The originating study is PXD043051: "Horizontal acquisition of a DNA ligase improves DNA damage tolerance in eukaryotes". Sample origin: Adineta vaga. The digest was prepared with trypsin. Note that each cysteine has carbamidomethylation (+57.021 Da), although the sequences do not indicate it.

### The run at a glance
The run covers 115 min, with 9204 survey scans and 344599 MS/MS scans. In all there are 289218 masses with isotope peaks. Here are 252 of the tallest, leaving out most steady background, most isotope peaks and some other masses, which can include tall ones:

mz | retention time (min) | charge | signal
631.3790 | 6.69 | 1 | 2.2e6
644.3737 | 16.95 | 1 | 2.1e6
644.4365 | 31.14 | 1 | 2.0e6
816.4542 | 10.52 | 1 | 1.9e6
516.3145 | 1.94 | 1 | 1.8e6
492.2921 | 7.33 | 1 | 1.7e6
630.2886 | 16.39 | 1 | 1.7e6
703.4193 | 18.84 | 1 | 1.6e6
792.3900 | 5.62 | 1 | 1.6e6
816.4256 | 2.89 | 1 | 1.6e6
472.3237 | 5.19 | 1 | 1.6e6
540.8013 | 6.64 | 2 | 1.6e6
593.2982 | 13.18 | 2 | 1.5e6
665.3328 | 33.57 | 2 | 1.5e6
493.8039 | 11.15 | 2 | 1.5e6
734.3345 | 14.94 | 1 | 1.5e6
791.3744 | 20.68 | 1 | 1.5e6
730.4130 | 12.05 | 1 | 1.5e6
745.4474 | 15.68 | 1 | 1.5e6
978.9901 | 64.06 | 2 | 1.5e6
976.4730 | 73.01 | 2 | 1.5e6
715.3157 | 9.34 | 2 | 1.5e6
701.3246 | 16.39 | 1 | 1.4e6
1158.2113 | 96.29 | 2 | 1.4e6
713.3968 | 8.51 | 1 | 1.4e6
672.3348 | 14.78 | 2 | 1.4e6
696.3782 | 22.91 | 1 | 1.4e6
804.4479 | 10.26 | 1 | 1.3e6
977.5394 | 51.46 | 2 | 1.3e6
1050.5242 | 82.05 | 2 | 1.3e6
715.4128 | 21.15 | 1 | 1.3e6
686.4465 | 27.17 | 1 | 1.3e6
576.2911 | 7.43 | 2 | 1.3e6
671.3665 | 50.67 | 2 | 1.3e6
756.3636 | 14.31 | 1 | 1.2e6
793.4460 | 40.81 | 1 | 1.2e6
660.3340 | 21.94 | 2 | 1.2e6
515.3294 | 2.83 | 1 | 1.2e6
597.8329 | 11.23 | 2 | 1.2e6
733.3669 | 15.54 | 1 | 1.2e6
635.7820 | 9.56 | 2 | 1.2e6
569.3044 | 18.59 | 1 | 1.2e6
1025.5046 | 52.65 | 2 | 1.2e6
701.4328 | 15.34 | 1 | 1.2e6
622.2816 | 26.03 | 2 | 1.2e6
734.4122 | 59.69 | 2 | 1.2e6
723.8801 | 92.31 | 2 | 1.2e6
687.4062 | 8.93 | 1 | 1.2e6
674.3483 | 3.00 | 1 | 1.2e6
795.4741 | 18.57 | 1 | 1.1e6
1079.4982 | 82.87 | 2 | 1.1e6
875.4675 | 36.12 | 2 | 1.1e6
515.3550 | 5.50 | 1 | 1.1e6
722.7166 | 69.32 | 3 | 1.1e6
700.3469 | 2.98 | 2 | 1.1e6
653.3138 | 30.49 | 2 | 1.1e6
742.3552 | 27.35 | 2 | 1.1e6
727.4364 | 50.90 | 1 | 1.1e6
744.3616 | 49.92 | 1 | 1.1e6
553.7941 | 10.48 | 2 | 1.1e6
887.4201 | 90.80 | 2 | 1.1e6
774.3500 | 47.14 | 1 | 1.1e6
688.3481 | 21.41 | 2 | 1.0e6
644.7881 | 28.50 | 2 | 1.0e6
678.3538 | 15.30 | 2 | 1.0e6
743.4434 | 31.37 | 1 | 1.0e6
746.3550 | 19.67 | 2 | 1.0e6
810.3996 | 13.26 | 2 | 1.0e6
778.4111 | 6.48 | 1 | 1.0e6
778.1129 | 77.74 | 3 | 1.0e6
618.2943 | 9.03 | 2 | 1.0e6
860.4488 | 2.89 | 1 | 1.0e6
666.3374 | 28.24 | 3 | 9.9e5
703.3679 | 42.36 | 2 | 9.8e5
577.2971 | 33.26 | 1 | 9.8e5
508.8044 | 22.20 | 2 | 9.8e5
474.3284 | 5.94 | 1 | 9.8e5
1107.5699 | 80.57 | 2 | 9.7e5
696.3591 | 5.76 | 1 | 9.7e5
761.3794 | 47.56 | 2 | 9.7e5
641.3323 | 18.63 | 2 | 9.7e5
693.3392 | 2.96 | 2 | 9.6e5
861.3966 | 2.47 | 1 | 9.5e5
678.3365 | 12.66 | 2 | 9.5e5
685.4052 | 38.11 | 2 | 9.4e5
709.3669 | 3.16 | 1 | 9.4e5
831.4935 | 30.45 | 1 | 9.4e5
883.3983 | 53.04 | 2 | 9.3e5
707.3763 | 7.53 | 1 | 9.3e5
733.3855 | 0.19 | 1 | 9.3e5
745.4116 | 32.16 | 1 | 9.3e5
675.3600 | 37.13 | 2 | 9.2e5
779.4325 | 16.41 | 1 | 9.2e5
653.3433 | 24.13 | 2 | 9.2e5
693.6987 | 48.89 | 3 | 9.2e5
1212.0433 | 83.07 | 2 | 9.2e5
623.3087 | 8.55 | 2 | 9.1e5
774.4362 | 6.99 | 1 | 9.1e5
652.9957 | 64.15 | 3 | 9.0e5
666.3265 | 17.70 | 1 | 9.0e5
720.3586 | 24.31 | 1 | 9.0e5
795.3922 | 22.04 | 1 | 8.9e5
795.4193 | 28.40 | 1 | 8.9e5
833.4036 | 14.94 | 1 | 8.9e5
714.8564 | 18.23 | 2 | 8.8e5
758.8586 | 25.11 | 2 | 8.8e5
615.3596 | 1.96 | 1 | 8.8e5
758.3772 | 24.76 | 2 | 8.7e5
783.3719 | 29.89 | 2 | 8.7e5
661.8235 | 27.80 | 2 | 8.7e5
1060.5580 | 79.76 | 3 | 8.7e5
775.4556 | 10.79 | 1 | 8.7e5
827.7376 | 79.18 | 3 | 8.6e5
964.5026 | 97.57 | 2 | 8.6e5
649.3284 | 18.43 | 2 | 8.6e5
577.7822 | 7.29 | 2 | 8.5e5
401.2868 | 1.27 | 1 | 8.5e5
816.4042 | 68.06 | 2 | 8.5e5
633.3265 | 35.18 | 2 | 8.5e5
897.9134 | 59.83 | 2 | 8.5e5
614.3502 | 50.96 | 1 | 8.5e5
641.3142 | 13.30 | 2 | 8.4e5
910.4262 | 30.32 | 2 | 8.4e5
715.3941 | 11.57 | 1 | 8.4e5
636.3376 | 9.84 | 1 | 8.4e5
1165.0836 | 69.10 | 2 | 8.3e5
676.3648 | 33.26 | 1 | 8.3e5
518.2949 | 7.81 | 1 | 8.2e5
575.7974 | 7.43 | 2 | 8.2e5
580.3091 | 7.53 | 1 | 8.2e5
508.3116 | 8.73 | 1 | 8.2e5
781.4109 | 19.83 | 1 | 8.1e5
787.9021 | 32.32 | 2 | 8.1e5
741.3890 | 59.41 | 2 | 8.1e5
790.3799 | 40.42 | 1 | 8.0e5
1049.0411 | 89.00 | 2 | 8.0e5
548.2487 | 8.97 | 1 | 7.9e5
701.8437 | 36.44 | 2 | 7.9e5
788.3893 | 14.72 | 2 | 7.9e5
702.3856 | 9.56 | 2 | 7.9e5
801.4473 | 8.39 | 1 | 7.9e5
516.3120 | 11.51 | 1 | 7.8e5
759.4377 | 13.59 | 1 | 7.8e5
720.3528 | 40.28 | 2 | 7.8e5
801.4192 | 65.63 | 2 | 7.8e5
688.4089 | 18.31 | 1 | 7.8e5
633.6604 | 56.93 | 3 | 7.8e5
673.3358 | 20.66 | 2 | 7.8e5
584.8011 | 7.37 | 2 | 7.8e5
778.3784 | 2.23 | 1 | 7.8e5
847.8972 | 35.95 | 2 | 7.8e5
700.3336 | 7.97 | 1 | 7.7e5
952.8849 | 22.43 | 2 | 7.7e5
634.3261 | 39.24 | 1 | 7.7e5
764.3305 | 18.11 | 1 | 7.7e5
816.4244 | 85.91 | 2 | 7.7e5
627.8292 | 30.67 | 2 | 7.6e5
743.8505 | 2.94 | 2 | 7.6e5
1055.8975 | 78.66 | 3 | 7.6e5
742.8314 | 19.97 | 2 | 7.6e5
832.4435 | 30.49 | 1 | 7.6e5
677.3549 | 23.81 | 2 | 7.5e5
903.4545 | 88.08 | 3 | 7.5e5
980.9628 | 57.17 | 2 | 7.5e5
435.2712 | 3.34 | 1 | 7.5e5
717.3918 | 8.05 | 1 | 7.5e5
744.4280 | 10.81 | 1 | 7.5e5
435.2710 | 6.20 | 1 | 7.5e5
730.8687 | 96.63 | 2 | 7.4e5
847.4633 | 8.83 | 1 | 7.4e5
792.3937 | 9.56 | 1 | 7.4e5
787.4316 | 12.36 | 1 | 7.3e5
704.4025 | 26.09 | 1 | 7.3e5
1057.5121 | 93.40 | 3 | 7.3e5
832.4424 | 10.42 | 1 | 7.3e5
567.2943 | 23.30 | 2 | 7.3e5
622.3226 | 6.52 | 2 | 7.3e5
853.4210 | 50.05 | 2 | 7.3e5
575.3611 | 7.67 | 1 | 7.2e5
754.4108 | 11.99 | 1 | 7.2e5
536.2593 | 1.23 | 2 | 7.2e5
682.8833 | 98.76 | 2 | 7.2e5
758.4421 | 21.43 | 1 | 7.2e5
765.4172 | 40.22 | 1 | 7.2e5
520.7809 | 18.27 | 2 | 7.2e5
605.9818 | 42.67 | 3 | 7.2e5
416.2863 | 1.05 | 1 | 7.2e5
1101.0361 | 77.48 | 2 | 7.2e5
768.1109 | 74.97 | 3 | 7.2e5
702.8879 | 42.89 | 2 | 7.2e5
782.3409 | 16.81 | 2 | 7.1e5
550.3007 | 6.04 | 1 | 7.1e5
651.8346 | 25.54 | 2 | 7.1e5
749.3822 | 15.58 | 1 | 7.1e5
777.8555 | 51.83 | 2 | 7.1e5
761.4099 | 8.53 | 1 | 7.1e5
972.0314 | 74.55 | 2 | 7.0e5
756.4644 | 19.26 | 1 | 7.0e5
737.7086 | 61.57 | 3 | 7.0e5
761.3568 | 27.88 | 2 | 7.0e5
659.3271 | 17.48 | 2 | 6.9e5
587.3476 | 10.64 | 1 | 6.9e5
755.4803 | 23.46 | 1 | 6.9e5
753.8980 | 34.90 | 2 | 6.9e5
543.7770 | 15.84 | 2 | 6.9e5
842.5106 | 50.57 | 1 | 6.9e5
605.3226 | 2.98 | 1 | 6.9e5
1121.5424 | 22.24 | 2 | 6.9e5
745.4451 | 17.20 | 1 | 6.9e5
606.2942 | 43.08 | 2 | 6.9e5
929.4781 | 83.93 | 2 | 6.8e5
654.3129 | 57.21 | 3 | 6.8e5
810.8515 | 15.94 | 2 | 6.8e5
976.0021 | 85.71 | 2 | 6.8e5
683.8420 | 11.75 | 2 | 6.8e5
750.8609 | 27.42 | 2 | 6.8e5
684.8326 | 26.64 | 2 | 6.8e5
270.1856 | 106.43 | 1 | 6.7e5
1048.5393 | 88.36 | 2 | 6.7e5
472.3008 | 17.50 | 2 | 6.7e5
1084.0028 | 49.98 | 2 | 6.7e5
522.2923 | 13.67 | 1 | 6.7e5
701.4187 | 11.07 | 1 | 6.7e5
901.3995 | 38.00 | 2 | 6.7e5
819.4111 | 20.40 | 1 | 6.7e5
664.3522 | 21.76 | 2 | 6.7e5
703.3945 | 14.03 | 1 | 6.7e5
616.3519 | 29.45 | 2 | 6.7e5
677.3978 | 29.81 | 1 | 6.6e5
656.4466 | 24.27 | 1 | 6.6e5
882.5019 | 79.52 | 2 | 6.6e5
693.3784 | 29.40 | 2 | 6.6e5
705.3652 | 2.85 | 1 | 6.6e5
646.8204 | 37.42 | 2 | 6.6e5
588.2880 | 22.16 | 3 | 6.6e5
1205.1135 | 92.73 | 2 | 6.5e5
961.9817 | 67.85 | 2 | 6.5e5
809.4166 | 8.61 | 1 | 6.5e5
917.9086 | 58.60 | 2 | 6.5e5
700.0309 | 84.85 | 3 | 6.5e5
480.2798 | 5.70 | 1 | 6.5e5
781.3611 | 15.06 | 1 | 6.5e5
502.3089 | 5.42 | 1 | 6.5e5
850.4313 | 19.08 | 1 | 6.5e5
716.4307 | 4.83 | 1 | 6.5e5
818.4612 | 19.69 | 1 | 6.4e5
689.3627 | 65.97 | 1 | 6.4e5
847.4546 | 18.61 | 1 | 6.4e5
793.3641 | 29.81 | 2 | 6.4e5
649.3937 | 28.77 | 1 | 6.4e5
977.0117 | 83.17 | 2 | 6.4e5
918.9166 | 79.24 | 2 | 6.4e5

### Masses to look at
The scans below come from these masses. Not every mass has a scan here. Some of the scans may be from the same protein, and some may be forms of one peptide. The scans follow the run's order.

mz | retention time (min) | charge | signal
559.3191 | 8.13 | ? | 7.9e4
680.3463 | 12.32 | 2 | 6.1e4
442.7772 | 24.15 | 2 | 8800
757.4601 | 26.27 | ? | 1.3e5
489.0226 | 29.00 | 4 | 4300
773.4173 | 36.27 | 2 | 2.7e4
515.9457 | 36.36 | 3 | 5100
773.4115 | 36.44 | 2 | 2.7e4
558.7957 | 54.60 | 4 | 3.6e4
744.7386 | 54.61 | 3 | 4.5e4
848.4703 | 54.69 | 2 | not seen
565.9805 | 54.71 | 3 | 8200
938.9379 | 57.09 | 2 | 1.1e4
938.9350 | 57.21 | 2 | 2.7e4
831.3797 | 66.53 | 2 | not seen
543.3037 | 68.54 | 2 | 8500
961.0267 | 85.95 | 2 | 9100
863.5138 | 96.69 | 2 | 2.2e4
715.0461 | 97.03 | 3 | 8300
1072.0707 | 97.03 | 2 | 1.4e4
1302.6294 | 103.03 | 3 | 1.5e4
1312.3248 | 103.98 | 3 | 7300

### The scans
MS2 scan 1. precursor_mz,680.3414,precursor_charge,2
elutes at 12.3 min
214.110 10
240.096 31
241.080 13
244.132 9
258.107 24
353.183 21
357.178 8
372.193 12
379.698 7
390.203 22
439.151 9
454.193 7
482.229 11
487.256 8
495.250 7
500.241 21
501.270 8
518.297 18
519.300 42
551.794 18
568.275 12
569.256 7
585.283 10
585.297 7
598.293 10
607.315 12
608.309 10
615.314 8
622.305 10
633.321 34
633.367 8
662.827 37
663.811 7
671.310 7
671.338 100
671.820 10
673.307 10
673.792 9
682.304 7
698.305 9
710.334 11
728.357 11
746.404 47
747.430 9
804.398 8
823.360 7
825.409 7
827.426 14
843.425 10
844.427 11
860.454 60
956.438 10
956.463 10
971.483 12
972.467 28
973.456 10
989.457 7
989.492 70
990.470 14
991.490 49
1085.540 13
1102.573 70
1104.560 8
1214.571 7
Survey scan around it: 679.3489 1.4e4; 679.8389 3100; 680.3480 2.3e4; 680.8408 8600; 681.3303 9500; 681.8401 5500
Suggested sequence: EQIENLDKNEK
Est. probability: 99%
Source protein: Ubiquitin carboxyl-terminal hydrolase 39 (EDS130_LOCUS5404, A0A813TB81, Adineta ricciae)
Fragment assignments: y3 (390.203); y4 (518.297); y5 (633.321); y6 (746.404); y7 (860.454); y8 (989.492); y8++ (495.250); y9 (1102.573); y9++ (551.794); b2 (258.107); b4 (500.241); y3-H2O (372.193); y4-NH3 (501.270); y5-H2O (615.314); y7-NH3 (843.425); y8-H2O (971.483); y8-NH3 (972.467); y9-NH3 (1085.540); y10-NH3++ (607.315); b2-H2O (240.096); b2-NH3 (241.080); b3-H2O (353.183); b4-H2O (482.229); b6-NH3 (710.334); b10-H2O++ (598.293); precursor-H2O++ (671.338); precursor-NH3++ (671.820); DK internal (244.132); IEN internal (357.178)

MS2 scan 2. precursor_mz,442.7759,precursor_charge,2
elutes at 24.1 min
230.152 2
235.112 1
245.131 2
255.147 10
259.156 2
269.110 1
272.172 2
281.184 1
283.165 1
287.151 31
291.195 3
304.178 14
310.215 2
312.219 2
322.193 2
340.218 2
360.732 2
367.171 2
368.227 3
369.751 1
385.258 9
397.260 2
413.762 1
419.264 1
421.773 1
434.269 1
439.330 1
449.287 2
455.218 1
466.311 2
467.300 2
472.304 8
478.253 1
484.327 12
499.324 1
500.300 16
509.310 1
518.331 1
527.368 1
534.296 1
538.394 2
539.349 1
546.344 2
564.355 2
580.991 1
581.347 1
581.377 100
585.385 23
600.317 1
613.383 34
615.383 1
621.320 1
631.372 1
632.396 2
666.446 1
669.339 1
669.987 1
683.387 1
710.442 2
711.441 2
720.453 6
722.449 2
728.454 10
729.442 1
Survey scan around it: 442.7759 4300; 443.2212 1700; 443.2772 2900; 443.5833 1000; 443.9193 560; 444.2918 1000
Suggested sequence: FRPVLPR
Est. probability: 90%
Source protein: Uncharacterized protein (IZO911_LOCUS602, A0A813M6W0, Adineta steineri)
Fragment assignments: y2 (272.172); y3 (385.258); y4 (484.327); y5 (581.377); y5++ (291.195); b2 (304.178); b4 (500.300); b5 (613.383); b6 (710.442); y2-NH3 (255.147); y3-NH3 (368.227); y4-NH3 (467.300); y5-NH3 (564.355); y6-NH3 (720.453); y6-NH3++ (360.732); b2-NH3 (287.151); a4 (472.304); a5 (585.385); precursor-NH3++ (434.269); PVL internal (310.215)

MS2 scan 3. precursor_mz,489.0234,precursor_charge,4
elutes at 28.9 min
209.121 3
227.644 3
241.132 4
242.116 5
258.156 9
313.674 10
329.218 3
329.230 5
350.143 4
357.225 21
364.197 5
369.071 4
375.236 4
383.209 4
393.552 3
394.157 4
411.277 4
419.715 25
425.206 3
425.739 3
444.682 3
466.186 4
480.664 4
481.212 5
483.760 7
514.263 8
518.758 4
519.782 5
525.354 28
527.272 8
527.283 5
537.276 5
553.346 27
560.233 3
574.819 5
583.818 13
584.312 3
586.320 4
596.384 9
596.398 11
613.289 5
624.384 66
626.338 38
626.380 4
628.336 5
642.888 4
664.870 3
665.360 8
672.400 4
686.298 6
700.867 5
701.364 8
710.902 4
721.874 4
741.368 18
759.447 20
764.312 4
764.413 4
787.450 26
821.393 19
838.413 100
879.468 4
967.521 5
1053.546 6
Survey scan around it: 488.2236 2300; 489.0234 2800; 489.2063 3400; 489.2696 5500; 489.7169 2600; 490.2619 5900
Suggested sequence: SRIPVAYLSKPDHNLSR
Est. probability: 99%
Source protein: Uncharacterized protein (IZO911_LOCUS602, A0A813M6W0, Adineta steineri)
Fragment assignments: y3 (375.236); y5 (626.338); y5++ (313.674); y6 (741.368); y7 (838.413); y7++ (419.715); y8++ (483.760); y9 (1053.546); y9++ (527.272); y10++ (583.818); y11++ (665.360); y12++ (700.867); b3 (357.225); b4++ (227.644); b5 (553.346); b6 (624.384); b7 (787.450); y7-NH3 (821.393); y9-NH3++ (518.758); y10-H2O++ (574.819); a3 (329.230); a5 (525.354); a7 (759.447); LSK internal (329.218)

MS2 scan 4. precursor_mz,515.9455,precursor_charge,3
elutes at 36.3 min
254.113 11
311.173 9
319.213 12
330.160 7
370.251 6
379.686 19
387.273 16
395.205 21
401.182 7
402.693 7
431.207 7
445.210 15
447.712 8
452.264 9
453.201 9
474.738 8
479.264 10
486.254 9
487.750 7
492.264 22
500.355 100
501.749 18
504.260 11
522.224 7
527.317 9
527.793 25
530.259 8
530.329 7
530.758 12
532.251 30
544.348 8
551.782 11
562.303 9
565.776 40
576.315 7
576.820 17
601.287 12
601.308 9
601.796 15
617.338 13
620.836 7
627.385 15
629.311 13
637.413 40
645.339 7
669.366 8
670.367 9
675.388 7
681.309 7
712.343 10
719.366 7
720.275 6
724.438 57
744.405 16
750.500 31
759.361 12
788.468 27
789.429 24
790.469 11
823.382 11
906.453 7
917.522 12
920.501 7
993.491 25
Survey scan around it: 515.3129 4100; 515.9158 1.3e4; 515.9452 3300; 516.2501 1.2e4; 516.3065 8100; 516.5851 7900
Suggested sequence: AHVSPHEMLQAVVK
Est. probability: 99%
Source protein: Ubiquitin carboxyl-terminal hydrolase 39 (EDS130_LOCUS5404, A0A813TB81, Adineta ricciae)
Fragment assignments: y5 (544.348); y7 (788.468); y8 (917.522); y9++ (527.793); y10++ (576.315); y12++ (669.366); b4 (395.205); b5 (492.264); b6 (629.311); b7++ (379.686); b8++ (445.210); b9++ (501.749); b10++ (565.776); b11++ (601.287); y5-NH3 (527.317)

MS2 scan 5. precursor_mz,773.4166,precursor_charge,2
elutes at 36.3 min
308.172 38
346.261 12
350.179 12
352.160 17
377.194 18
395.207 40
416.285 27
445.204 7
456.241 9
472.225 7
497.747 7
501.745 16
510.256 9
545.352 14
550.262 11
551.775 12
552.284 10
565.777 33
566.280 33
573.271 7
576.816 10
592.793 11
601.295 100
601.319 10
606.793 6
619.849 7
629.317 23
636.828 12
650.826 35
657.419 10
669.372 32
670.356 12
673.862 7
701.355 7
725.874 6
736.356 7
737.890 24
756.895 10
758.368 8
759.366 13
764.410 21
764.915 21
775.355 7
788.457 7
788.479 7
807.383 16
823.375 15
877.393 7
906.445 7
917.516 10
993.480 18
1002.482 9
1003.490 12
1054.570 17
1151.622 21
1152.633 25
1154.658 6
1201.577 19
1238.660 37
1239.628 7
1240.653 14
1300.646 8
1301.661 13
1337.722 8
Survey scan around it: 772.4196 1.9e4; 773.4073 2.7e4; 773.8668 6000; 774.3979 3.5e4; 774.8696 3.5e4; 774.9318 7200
Same neutral mass as scan 4, at another charge and at about the same time. Shared peaks include scan 4's b6, b8++, b9++, b10++, b11++, y7, y8 and y12++.
Suggested sequence: AHVSPHEMLQAVVK
Est. probability: 99%
Source protein: Ubiquitin carboxyl-terminal hydrolase 39 (EDS130_LOCUS5404, A0A813TB81, Adineta ricciae)
Fragment assignments: y4 (416.285); y6 (657.419); y7 (788.479); y8 (917.516); y9 (1054.570); y10 (1151.622); y11 (1238.660); y12 (1337.722); y12++ (669.372); y13++ (737.890); b3 (308.172); b4 (395.207); b6 (629.317); b7 (758.368); b8++ (445.204); b9 (1002.482); b9++ (501.745); b10++ (565.777); b11 (1201.577); b11++ (601.295); b12 (1300.646); b12++ (650.826); b4-H2O (377.194); a6 (601.319); precursor-H2O++ (764.410); precursor-NH3++ (764.915); b10++ 13C (566.280); y10 13C (1152.633); b12 13C (1301.661)

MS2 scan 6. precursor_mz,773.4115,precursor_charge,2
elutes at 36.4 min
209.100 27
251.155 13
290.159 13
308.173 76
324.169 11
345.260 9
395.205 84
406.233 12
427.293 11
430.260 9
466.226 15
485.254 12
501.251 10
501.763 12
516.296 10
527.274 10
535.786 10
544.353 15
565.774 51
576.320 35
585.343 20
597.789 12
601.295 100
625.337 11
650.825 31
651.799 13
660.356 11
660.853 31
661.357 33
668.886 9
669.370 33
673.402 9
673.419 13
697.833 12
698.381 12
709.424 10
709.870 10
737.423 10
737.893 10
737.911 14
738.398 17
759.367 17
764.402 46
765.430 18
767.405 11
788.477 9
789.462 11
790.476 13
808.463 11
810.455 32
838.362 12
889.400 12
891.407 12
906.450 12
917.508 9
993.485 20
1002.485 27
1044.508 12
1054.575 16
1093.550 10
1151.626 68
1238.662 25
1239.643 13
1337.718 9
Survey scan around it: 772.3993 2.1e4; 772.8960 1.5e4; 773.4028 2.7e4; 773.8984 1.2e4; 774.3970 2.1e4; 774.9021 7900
Same neutral mass as scan 4, at another charge and at about the same time. The peaks in common include that scan's b4, b10++, b11++, y5, y7, y8, y10++ and y12++.
Suggested sequence: AHVSPHEMLQAVVK
Est. probability: 99%
Source protein: Ubiquitin carboxyl-terminal hydrolase 39 (EDS130_LOCUS5404, A0A813TB81, Adineta ricciae)
Fragment assignments: y5 (544.353); y7 (788.477); y8 (917.508); y9 (1054.575); y10 (1151.626); y10++ (576.320); y11 (1238.662); y12 (1337.718); y12++ (669.370); y13++ (737.893); b2 (209.100); b3 (308.173); b4 (395.205); b8 (889.400); b9 (1002.485); b10++ (565.774); b11++ (601.295); b12++ (650.825); y12-H2O++ (660.356); y12-NH3++ (660.853); b3-H2O (290.159); precursor-H2O++ (764.402); HVS internal (324.169); y12-NH3++ 13C (661.357); y13++ 13C (738.398)

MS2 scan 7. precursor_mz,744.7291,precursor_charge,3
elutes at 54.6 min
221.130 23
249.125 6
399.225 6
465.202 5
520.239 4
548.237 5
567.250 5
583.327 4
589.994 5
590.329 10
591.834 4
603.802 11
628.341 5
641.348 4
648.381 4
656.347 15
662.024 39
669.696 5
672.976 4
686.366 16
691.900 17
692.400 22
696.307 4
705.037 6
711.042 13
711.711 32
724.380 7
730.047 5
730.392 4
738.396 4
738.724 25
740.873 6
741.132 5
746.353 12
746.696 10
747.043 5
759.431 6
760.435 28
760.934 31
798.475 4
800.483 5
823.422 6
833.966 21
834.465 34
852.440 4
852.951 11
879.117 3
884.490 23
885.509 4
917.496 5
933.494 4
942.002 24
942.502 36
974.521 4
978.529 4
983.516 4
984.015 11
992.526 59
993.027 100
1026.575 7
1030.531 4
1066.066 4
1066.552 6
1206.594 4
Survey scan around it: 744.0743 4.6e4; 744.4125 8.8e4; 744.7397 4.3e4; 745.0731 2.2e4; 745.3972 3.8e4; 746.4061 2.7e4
Suggested sequence: TFTDTFHSLRPEKPWT(fo)IK
Est. probability: 60%
Could also be: TFTDTFHSLRPEKPWTIK(fo) (confidence 20%); TFTDTFHSLRPEK(fo)PWTIK (confidence 10%)
Positional isomers that this scan does not fully resolve.
Source protein: Uncharacterized protein (IZO911_LOCUS602, A0A813M6W0, Adineta steineri)
Fragment assignments (first sequence): y6 (800.483); y8 (1026.575); y9++ (591.834); y10++ (648.381); y11++ (691.900); y12++ (760.435); y13++ (833.966); y14++ (884.490); y15++ (942.002); y15+++ (628.341); y16++ (992.526); y16+++ (662.024); y17++ (1066.066); y17+++ (711.042); b2 (249.125); b4 (465.202); b10 (1206.594); b10++ (603.802); y9-NH3++ (583.327); y15-NH3++ (933.494); y16-H2O++ (983.516); y16-NH3++ (984.015); b5-H2O (548.237); a2 (221.130); precursor-H2O+++ (738.724); y11++ 13C (692.400); y12++ 13C (760.934); y13++ 13C (834.465); y15++ 13C (942.502); y16++ 13C (993.027)

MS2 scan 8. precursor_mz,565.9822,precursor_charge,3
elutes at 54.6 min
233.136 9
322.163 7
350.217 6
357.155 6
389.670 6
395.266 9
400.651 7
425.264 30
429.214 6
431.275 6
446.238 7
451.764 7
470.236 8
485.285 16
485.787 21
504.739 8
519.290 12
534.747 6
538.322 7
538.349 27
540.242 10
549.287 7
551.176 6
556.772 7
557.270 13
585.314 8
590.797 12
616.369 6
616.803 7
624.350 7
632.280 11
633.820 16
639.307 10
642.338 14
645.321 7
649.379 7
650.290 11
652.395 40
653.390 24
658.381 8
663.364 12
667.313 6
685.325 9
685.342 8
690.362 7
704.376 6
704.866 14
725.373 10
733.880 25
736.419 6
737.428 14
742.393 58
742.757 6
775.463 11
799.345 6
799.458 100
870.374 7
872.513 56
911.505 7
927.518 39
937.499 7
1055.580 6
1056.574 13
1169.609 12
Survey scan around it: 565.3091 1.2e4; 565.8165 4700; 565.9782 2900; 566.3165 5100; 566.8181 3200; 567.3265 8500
Suggested sequence: VLSINNQQFNILHR
Est. probability: 99%
Source protein: Uncharacterized protein (IZO911_LOCUS602, A0A813M6W0, Adineta steineri)
Fragment assignments: y3 (425.264); y4 (538.349); y5 (652.395); y6 (799.458); y7 (927.518); y8 (1055.580); y9 (1169.609); y9++ (585.314); y10++ (642.338); y12++ (742.393); y10-NH3++ (633.820); y11-NH3++ (690.362); y12-NH3++ (733.880); b4-H2O (395.266); NNQ internal (357.155); SINN internal (429.214); INNQ internal (470.236)

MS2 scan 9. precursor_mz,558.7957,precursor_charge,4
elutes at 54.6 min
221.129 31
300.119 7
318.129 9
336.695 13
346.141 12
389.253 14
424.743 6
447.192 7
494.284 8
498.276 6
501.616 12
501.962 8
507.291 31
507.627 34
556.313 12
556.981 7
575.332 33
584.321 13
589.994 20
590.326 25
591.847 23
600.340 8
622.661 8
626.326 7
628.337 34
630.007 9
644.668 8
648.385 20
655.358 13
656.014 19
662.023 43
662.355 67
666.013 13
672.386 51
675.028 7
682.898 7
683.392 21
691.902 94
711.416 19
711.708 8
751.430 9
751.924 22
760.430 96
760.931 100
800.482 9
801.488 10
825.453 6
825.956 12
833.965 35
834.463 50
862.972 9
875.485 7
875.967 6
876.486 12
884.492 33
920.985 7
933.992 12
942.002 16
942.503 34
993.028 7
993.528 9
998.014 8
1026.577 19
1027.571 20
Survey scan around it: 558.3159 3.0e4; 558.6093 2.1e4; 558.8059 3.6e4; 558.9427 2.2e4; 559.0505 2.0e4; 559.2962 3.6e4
Suggested sequence: TFTDTFHSLRPEKPWT(fo)IK
Est. probability: 80%
Could also be: TFTDTFHSLRPEKPWTIK(fo) (confidence 5%)
Positional isomers that this scan does not fully resolve.
Source protein: Uncharacterized protein (IZO911_LOCUS602, A0A813M6W0, Adineta steineri)
Fragment assignments (first sequence): y4 (575.332); y5 (672.386); y5++ (336.695); y6 (800.482); y8 (1026.577); y9++ (591.847); y10++ (648.385); y11++ (691.902); y12++ (760.430); y12+++ (507.291); y13++ (833.965); y13+++ (556.313); y14++ (884.492); y14+++ (589.994); y15++ (942.002); y15+++ (628.337); y16+++ (662.023); y5-NH3 (655.358); y11-H2O++ (682.898); y11-NH3++ (683.392); y12-H2O++ (751.430); y12-NH3++ (751.924); y13-NH3++ (825.453); y14-H2O++ (875.485); y14-NH3++ (875.967); b4-H2O (447.192); a2 (221.129); y12+++ 13C (507.627); y14+++ 13C (590.326); y16+++ 13C (662.355); y12++ 13C (760.931); y13-NH3++ 13C (825.956); y13++ 13C (834.463); y15++ 13C (942.503); y8 13C (1027.571)

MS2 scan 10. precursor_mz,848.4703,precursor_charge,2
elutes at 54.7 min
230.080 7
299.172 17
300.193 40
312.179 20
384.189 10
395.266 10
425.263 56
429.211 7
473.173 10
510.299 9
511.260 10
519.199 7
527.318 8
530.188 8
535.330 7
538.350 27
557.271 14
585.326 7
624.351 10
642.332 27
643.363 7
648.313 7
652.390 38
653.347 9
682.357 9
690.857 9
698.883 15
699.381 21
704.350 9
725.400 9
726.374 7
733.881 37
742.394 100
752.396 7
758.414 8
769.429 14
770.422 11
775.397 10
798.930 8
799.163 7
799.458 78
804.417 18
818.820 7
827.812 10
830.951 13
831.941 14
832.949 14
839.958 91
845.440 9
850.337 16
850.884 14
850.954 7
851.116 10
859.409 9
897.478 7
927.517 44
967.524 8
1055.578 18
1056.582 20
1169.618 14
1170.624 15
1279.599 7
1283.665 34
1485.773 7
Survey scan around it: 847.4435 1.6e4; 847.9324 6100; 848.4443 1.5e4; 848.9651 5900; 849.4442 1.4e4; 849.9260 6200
Same neutral mass as scan 8, at another charge and at about the same time. The peaks in common include scan 8's y4, y5, y6, y7, y8, y9, y10++ and y12++.
Suggested sequence: VLSINNQQFNILHR
Est. probability: 99%
Source protein: Uncharacterized protein (IZO911_LOCUS602, A0A813M6W0, Adineta steineri)
Fragment assignments: y2 (312.179); y3 (425.263); y4 (538.350); y5 (652.390); y6 (799.458); y7 (927.517); y8 (1055.578); y9 (1169.618); y10 (1283.665); y10++ (642.332); y11++ (698.883); y12++ (742.394); y13++ (798.930); b3 (300.193); b5 (527.318); b7 (769.429); b8 (897.478); y12-NH3++ (733.881); b4-H2O (395.266); b5-NH3 (510.299); b7-NH3 (752.396); precursor-NH3++ (839.958); SINN internal (429.211); y11++ 13C (699.381); y8 13C (1056.582); y9 13C (1170.624)

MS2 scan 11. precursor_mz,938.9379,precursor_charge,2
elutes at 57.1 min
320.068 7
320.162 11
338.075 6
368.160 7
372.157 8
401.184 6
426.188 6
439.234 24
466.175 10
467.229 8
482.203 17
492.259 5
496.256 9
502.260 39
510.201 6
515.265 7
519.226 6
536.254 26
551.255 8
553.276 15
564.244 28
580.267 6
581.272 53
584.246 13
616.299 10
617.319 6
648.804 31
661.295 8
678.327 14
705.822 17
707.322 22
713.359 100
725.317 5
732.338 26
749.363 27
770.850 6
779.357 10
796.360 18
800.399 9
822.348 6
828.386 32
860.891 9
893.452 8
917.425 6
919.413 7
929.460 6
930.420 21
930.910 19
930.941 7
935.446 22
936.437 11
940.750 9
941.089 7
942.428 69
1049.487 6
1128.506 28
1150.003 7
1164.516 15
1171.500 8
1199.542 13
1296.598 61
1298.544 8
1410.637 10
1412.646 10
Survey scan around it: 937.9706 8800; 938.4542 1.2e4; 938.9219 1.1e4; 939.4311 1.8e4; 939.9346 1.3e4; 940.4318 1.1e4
Suggested sequence: VGYFNPAWNDPNPT(fo)EK
Est. probability: 85%
Source protein: Uncharacterized protein (IZO911_LOCUS602, A0A813M6W0, Adineta steineri)
Fragment assignments: y4 (502.260); y5 (616.299); y6 (713.359); y7 (828.386); y8 (942.428); y9 (1128.506); y10 (1199.542); y11 (1296.598); y11++ (648.804); y12 (1410.637); y12++ (705.822); y13++ (779.357); y14++ (860.891); b3 (320.162); b4 (467.229); b5 (581.272); b6 (678.327); b7 (749.363); b8 (935.446); b9 (1049.487); b10 (1164.516); y13-NH3++ (770.850); b5-NH3 (564.244); b6-NH3 (661.295); b7-NH3 (732.338); b8-H2O (917.425); a4 (439.234); precursor-NH3++ (930.420); GYF internal (368.160); GYFN internal (482.203); PAWND internal (584.246)

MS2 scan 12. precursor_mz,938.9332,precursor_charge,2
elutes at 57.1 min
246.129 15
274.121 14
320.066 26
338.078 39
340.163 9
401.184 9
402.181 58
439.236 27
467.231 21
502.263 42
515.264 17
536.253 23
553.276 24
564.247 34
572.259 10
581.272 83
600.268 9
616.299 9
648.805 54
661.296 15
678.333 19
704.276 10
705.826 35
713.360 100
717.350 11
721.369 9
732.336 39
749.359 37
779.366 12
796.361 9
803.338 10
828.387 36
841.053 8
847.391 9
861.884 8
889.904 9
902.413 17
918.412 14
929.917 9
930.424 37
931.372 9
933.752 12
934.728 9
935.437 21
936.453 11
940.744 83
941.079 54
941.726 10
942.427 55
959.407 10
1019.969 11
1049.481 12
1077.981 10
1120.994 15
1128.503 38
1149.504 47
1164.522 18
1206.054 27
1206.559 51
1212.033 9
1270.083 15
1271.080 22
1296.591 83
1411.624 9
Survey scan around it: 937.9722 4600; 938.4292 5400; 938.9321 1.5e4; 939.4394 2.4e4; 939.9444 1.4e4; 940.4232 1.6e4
Same precursor as scan 11 and at about the same time. Shared peaks include scan 11's y6, y7, y8, y9, y11, y11++, y12++ and y13++.
Suggested sequence: VGYFNPAWNDPNPT(fo)EK
Est. probability: 80%
Source protein: Uncharacterized protein (IZO911_LOCUS602, A0A813M6W0, Adineta steineri), if the peptide is right
Fragment assignments: y4 (502.263); y5 (616.299); y6 (713.360); y7 (828.387); y8 (942.427); y9 (1128.503); y10++ (600.268); y11 (1296.591); y11++ (648.805); y12++ (705.826); y13++ (779.366); b4 (467.231); b5 (581.272); b6 (678.333); b7 (749.359); b8 (935.437); b9 (1049.481); b10 (1164.522); b5-NH3 (564.247); b6-NH3 (661.296); b7-NH3 (732.336); b8-NH3 (918.412); a4 (439.236); a7 (721.369); precursor-H2O++ (929.917); precursor-NH3++ (930.424)

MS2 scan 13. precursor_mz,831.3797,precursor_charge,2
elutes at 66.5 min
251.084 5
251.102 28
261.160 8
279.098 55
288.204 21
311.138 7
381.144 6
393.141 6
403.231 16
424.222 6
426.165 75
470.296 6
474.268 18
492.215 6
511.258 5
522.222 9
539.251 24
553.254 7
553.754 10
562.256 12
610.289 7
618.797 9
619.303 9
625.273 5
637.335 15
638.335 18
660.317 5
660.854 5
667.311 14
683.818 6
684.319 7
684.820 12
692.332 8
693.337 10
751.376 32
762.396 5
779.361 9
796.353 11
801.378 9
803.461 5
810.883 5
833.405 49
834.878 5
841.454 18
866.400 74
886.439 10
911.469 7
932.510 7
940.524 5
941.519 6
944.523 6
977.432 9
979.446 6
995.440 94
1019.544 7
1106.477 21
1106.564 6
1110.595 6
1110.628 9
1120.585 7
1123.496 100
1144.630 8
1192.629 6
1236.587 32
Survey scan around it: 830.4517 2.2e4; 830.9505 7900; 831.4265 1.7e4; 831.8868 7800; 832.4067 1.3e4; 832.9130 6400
Suggested sequence: DYFLQEDNYADIR
Est. probability: 99%
Source protein: Ubiquitin carboxyl-terminal hydrolase 39 (EDS130_LOCUS5404, A0A813TB81, Adineta ricciae)
Fragment assignments: y2 (288.204); y3 (403.231); y4 (474.268); y5 (637.335); y6 (751.376); y7 (866.400); y8 (995.440); y9 (1123.496); y9++ (562.256); y10 (1236.587); y10++ (618.797); y11++ (692.332); b2 (279.098); b3 (426.165); b4 (539.251); b5 (667.311); b6 (796.353); y8-H2O (977.432); y9-NH3 (1106.477); y9-H2O++ (553.254); y10-NH3++ (610.289); y11-NH3++ (683.818); a2 (251.102); a4 (511.258); FL internal (261.160); YF internal (311.138); DNY internal (393.141); YFL internal (424.222); y10++ 13C (619.303); y11-NH3++ 13C (684.319)

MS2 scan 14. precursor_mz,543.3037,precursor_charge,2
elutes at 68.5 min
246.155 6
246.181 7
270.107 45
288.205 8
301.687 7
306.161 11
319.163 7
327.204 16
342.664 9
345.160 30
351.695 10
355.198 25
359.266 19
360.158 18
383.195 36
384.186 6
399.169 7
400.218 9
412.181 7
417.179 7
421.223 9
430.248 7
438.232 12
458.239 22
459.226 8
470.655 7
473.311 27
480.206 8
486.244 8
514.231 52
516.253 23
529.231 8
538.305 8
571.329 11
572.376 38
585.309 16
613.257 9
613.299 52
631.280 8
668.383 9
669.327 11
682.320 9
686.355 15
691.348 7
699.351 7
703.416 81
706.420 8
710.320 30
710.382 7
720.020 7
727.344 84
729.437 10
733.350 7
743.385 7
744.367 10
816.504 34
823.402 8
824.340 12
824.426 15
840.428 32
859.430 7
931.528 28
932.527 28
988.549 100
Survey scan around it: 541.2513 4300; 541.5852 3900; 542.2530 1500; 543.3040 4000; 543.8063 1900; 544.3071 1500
Suggested sequence: PGDIMVNLVK
Est. probability: 99%
Source protein: Ubiquitin carboxyl-terminal hydrolase 39 (EDS130_LOCUS5404, A0A813TB81, Adineta ricciae)
Fragment assignments: y2 (246.181); y3 (359.266); y4 (473.311); y5 (572.376); y6 (703.416); y7 (816.504); y8 (931.528); y9 (988.549); b3 (270.107); b4 (383.195); b5 (514.231); b6 (613.299); b7 (727.344); b8 (840.428); b7-NH3 (710.320); b8-NH3 (823.402); a4 (355.198); a6 (585.309); a7 (699.351); VNL internal (327.204); MVN internal (345.160); DIM internal (360.158); GDIM internal (417.179); IMVN internal (458.239); DIMV internal (459.226); y8 13C (932.527)

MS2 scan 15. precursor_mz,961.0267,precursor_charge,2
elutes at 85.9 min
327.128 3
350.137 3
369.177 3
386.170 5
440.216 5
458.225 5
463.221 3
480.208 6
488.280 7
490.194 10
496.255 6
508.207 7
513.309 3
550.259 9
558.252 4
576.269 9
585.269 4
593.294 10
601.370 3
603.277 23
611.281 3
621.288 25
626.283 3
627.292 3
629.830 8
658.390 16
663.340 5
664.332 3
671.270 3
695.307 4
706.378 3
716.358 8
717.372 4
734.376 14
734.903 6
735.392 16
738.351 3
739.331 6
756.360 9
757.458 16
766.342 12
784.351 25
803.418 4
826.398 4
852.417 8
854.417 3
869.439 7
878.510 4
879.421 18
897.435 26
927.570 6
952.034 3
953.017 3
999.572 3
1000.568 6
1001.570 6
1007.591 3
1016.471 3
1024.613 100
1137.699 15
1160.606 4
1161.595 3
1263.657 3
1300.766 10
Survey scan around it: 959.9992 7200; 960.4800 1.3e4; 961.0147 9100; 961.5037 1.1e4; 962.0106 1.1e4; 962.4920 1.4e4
Suggested sequence: AYDGTLYLPGIVGLNNIK
Est. probability: 99%
Source protein: Ubiquitin carboxyl-terminal hydrolase 39 (EDS130_LOCUS5404, A0A813TB81, Adineta ricciae)
Fragment assignments: y4 (488.280); y5 (601.370); y6 (658.390); y7 (757.458); y9 (927.570); y10 (1024.613); y11 (1137.699); y12 (1300.766); b3 (350.137); b5 (508.207); b6 (621.288); b7 (784.351); b8 (897.435); b12 (1263.657); y10-NH3 (1007.591); b5-H2O (490.194); b6-H2O (603.277); b7-H2O (766.342); b8-H2O (879.421); a5 (480.208); a6 (593.294); a7 (756.360); a8 (869.439); precursor-H2O++ (952.034)

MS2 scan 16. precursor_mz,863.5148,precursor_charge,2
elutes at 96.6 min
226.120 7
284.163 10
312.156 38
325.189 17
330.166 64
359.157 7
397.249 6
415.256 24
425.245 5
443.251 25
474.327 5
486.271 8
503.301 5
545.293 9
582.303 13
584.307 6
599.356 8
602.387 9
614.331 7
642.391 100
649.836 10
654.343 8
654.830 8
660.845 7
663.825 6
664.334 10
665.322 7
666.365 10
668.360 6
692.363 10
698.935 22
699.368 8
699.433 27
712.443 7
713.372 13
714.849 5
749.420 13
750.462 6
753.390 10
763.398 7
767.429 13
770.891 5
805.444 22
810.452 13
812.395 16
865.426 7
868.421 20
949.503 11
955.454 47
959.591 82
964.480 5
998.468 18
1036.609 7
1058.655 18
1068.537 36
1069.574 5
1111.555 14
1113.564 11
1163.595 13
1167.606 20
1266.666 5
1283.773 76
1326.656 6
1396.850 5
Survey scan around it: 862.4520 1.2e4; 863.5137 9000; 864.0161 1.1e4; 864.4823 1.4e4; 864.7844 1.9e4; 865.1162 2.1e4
Suggested sequence: ESIIPQVPLFQILTK
Est. probability: 90%
Source protein: Ubiquitin carboxyl-terminal hydrolase 39 (EDS130_LOCUS5404, A0A813TB81, Adineta ricciae)
Fragment assignments: y4 (474.327); y5 (602.387); y8 (959.591); y9 (1058.655); y11 (1283.773); y11++ (642.391); y12 (1396.850); y12++ (698.935); b3 (330.166); b4 (443.251); b6 (668.360); b7 (767.429); b3-H2O (312.156); b4-H2O (425.245); b7-H2O (749.420); a4 (415.256); PQ internal (226.120); PQV internal (325.189); PLFQ internal (486.271); PLFQI internal (599.356); PLFQIL internal (712.443); y12++ 13C (699.433)
Another precursor seems to contribute: AIICGVLWFDEVFR, 2+, precursor 862.95. Ions: b6 (614.331); y5 (665.322); y6 (812.395); y7 (998.468); y8 (1111.555)

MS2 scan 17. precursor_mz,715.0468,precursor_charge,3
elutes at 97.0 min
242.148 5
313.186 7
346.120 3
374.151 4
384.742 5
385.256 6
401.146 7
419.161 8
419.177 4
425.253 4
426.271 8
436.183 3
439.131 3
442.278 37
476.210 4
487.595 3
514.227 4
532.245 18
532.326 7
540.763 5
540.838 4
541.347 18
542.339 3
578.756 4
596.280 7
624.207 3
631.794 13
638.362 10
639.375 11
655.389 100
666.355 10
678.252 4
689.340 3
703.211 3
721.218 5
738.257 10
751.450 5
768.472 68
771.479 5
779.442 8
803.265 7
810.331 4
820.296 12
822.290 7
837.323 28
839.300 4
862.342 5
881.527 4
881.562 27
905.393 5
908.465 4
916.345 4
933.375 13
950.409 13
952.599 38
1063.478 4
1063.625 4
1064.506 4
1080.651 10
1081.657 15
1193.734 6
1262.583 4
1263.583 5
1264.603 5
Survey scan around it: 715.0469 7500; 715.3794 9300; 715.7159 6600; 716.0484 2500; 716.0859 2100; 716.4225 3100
Suggested sequence: ANDYCNVILQALINVGPLR
Est. probability: 99%
Source protein: Ubiquitin carboxyl-terminal hydrolase 39 (EDS130_LOCUS5404, A0A813TB81, Adineta ricciae)
Fragment assignments: y3 (385.256); y4 (442.278); y5 (541.347); y6 (655.389); y7 (768.472); y7++ (384.742); y8 (881.562); y9 (952.599); y10 (1080.651); y10++ (540.838); y11 (1193.734); b5 (624.207); b6 (738.257); b7 (837.323); b8 (950.409); b9 (1063.478); b11 (1262.583); y4-NH3 (425.253); y6-NH3 (638.362); y7-NH3 (751.450); y10-NH3 (1063.625); y10-NH3++ (532.326); b6-NH3 (721.218); b7-NH3 (820.296); b8-NH3 (933.375); LQ internal (242.148); LQA internal (313.186); CNV internal (374.151); ILQA internal (426.271); DYC internal (439.131); b11 13C (1263.583)

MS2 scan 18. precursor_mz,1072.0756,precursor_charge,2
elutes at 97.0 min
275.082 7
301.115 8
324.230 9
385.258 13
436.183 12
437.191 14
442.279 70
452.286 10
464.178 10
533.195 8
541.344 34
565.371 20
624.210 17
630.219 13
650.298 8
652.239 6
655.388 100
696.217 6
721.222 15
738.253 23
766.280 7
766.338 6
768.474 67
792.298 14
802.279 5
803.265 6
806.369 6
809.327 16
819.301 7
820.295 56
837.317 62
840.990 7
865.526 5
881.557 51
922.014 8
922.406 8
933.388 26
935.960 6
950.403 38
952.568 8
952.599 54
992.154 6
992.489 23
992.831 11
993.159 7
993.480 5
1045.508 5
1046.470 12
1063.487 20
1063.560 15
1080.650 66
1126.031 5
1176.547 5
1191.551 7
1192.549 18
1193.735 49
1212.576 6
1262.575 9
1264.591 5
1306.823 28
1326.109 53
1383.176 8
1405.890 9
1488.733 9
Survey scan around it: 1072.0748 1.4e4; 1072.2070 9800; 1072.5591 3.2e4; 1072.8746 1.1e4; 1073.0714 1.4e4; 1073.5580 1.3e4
The same neutral mass as scan 17, in a different charge state and at about the same time. Recurring here: scan 17's y4, y5, y6, y7, y8, y9, y10 and y11.
Suggested sequence: ANDYCNVILQALINVGPLR
Est. probability: 99%
Source protein: Ubiquitin carboxyl-terminal hydrolase 39 (EDS130_LOCUS5404, A0A813TB81, Adineta ricciae)
Fragment assignments: y3 (385.258); y4 (442.279); y5 (541.344); y6 (655.388); y7 (768.474); y8 (881.557); y9 (952.599); y10 (1080.650); y11 (1193.735); y12 (1306.823); y13 (1405.890); y16++ (922.014); b3 (301.115); b4 (464.178); b5 (624.210); b6 (738.253); b7 (837.317); b8 (950.403); b9 (1063.487); b10 (1191.551); b11 (1262.575); b13 (1488.733); b6-NH3 (721.222); b7-H2O (819.301); b7-NH3 (820.295); b8-NH3 (933.388); b9-NH3 (1046.470); a4 (436.183); a7 (809.327); a8 (922.406); precursor-NH3++ (1063.560); CN internal (275.082)

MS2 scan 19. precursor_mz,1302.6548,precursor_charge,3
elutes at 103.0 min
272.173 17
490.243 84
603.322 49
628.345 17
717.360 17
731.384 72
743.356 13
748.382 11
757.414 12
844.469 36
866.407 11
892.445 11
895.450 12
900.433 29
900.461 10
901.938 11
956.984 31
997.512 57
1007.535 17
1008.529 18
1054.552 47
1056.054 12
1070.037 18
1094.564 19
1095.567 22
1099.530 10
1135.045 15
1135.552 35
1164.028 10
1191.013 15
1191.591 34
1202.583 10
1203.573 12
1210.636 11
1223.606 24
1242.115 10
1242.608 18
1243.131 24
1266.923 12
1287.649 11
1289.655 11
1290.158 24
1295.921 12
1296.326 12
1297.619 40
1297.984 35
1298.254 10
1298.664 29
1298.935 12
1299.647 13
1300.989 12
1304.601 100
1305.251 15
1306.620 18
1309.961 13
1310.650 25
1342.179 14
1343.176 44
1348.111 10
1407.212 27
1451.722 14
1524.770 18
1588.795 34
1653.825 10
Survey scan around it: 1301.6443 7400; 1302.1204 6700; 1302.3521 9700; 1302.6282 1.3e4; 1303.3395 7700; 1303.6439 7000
Suggested sequence: GSGTWYELQDLHVVDVLPQMITLSESYLQIWER
Est. probability: 90%
Source protein: a variant or close relative of Ubiquitin carboxyl-terminal hydrolase 39 (EDS130_LOCUS5404, A0A813TB81, Adineta ricciae)
Fragment assignments: y3 (490.243); y4 (603.322); y5 (731.384); y6 (844.469); y7 (1007.535); y8 (1094.564); y9 (1223.606); y10 (1310.650); y12 (1524.770); y16++ (997.512); y20++ (1210.636); b16++ (900.433); b17++ (956.984); b20++ (1135.045); b21++ (1191.591); b22++ (1242.115); b23++ (1298.664); b24++ (1342.179); b23-H2O++ (1289.655); b23-NH3++ (1290.158); y7 13C (1008.529); y8 13C (1095.567); b20++ 13C (1135.552); b22++ 13C (1242.608)

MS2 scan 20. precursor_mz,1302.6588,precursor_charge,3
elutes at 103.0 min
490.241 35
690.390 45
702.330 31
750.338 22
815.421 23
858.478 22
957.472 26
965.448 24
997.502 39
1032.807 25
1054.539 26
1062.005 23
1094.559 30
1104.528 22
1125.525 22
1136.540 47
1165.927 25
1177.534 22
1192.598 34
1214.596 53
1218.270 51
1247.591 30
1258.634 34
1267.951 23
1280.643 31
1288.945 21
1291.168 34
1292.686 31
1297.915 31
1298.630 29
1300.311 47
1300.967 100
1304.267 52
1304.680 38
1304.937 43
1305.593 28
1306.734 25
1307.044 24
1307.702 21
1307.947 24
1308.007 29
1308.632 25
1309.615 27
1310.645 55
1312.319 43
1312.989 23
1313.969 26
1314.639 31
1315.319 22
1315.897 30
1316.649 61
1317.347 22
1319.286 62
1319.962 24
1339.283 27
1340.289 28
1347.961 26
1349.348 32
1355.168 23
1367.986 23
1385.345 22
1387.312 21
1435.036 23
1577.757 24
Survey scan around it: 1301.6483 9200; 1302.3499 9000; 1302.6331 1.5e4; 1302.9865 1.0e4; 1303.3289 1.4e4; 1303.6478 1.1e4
Same precursor as scan 19 and at about the same time. Recurring here: that scan's y3, y8, y10 and y16++.
Suggested sequence: GSGTWYELQDLHVVDVLPQMITLSESYLQIWER
Est. probability: 60%
Source protein: a variant or close relative of Ubiquitin carboxyl-terminal hydrolase 39 (EDS130_LOCUS5404, A0A813TB81, Adineta ricciae), if the peptide is right
Fragment assignments: y3 (490.241); y8 (1094.559); y10 (1310.645); y16++ (997.502)

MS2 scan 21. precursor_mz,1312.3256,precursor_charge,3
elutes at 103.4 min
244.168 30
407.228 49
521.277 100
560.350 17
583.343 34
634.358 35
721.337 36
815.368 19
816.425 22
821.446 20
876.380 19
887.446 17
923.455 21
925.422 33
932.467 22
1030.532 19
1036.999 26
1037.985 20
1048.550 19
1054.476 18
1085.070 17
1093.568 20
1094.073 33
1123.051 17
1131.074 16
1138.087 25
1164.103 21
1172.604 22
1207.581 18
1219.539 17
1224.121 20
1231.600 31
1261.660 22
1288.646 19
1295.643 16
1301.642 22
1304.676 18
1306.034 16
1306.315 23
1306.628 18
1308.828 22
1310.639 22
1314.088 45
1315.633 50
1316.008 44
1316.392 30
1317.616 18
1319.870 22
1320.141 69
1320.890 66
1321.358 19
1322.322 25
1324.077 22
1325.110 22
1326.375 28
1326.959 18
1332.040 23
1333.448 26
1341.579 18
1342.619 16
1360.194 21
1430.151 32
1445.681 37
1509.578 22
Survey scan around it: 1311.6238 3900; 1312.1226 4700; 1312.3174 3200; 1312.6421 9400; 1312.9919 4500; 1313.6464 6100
Suggested sequence: DYISEIITIAADHFTTAPLLSATCLYECMLNYPK
Est. probability: 90%
Source protein: Uncharacterized protein (IZO911_LOCUS602, A0A813M6W0, Adineta steineri)
Fragment assignments: y2 (244.168); y3 (407.228); y4 (521.277); y5 (634.358); y7 (925.422); y8 (1054.476); y17++ (1036.999); y19++ (1123.051); y22++ (1315.633); b6 (721.337); b9 (1048.550); b20++ (1093.568); b22++ (1172.604); b7-H2O (816.425); b9-H2O (1030.532); b16-H2O++ (887.446); precursor-H2O+++ (1306.315); precursor-NH3+++ (1306.628); PLLSAT internal (583.343); b20++ 13C (1094.073)

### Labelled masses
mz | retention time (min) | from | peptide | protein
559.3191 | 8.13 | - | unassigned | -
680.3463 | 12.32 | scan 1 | EQIENLDKNEK | Ubiquitin carboxyl-terminal hydrolase 39 (A0A813TB81)
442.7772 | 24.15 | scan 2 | FRPVLPR | Uncharacterized protein (A0A813M6W0)
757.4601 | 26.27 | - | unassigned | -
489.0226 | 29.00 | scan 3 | SRIPVAYLSKPDHNLSR | Uncharacterized protein (A0A813M6W0)
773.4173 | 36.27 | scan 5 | AHVSPHEMLQAVVK | Ubiquitin carboxyl-terminal hydrolase 39 (A0A813TB81)
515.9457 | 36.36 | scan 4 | AHVSPHEMLQAVVK | Ubiquitin carboxyl-terminal hydrolase 39 (A0A813TB81)
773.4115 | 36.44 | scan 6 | AHVSPHEMLQAVVK | Ubiquitin carboxyl-terminal hydrolase 39 (A0A813TB81)
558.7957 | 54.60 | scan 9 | TFTDTFHSLRPEKPWT(fo)IK (site uncertain) | Uncharacterized protein (A0A813M6W0)
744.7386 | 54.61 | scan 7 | TFTDTFHSLRPEKPWT(fo)IK (site uncertain) | Uncharacterized protein (A0A813M6W0)
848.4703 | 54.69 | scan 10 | VLSINNQQFNILHR | Uncharacterized protein (A0A813M6W0)
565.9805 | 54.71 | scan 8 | VLSINNQQFNILHR | Uncharacterized protein (A0A813M6W0)
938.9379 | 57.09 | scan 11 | VGYFNPAWNDPNPT(fo)EK | Uncharacterized protein (A0A813M6W0)
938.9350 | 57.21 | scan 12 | VGYFNPAWNDPNPT(fo)EK (uncertain) | Uncharacterized protein (A0A813M6W0), if the peptide is right
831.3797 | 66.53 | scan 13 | DYFLQEDNYADIR | Ubiquitin carboxyl-terminal hydrolase 39 (A0A813TB81)
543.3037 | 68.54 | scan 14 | PGDIMVNLVK | Ubiquitin carboxyl-terminal hydrolase 39 (A0A813TB81)
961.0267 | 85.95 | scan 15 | AYDGTLYLPGIVGLNNIK | Ubiquitin carboxyl-terminal hydrolase 39 (A0A813TB81)
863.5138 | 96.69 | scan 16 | ESIIPQVPLFQILTK | Ubiquitin carboxyl-terminal hydrolase 39 (A0A813TB81)
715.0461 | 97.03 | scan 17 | ANDYCNVILQALINVGPLR | Ubiquitin carboxyl-terminal hydrolase 39 (A0A813TB81)
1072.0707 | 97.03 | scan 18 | ANDYCNVILQALINVGPLR | Ubiquitin carboxyl-terminal hydrolase 39 (A0A813TB81)
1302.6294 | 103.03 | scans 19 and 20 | GSGTWYELQDLHVVDVLPQMITLSESYLQIWER | a variant or close relative of Ubiquitin carboxyl-terminal hydrolase 39 (A0A813TB81)
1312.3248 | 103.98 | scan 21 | DYISEIITIAADHFTTAPLLSATCLYECMLNYPK | Uncharacterized protein (A0A813M6W0)

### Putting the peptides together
- Scans 1, 4, 5, 6, 13, 14, 15, 16, 17, 18 and 19: 8 peptides of Ubiquitin carboxyl-terminal hydrolase 39 (EDS130_LOCUS5404, A0A813TB81, Adineta ricciae) or of its close relatives. Scan 20 may belong here too.
- Scans 2, 3, 7, 8, 9, 10, 11 and 21: 6 peptides of Uncharacterized protein (IZO911_LOCUS602, A0A813M6W0, Adineta steineri). These scans cover residues 79-112, 122-128, 250-263, 359-375, 1133-1150 and 1224-1239 of its 1295 residues. Scan 12 may belong here too.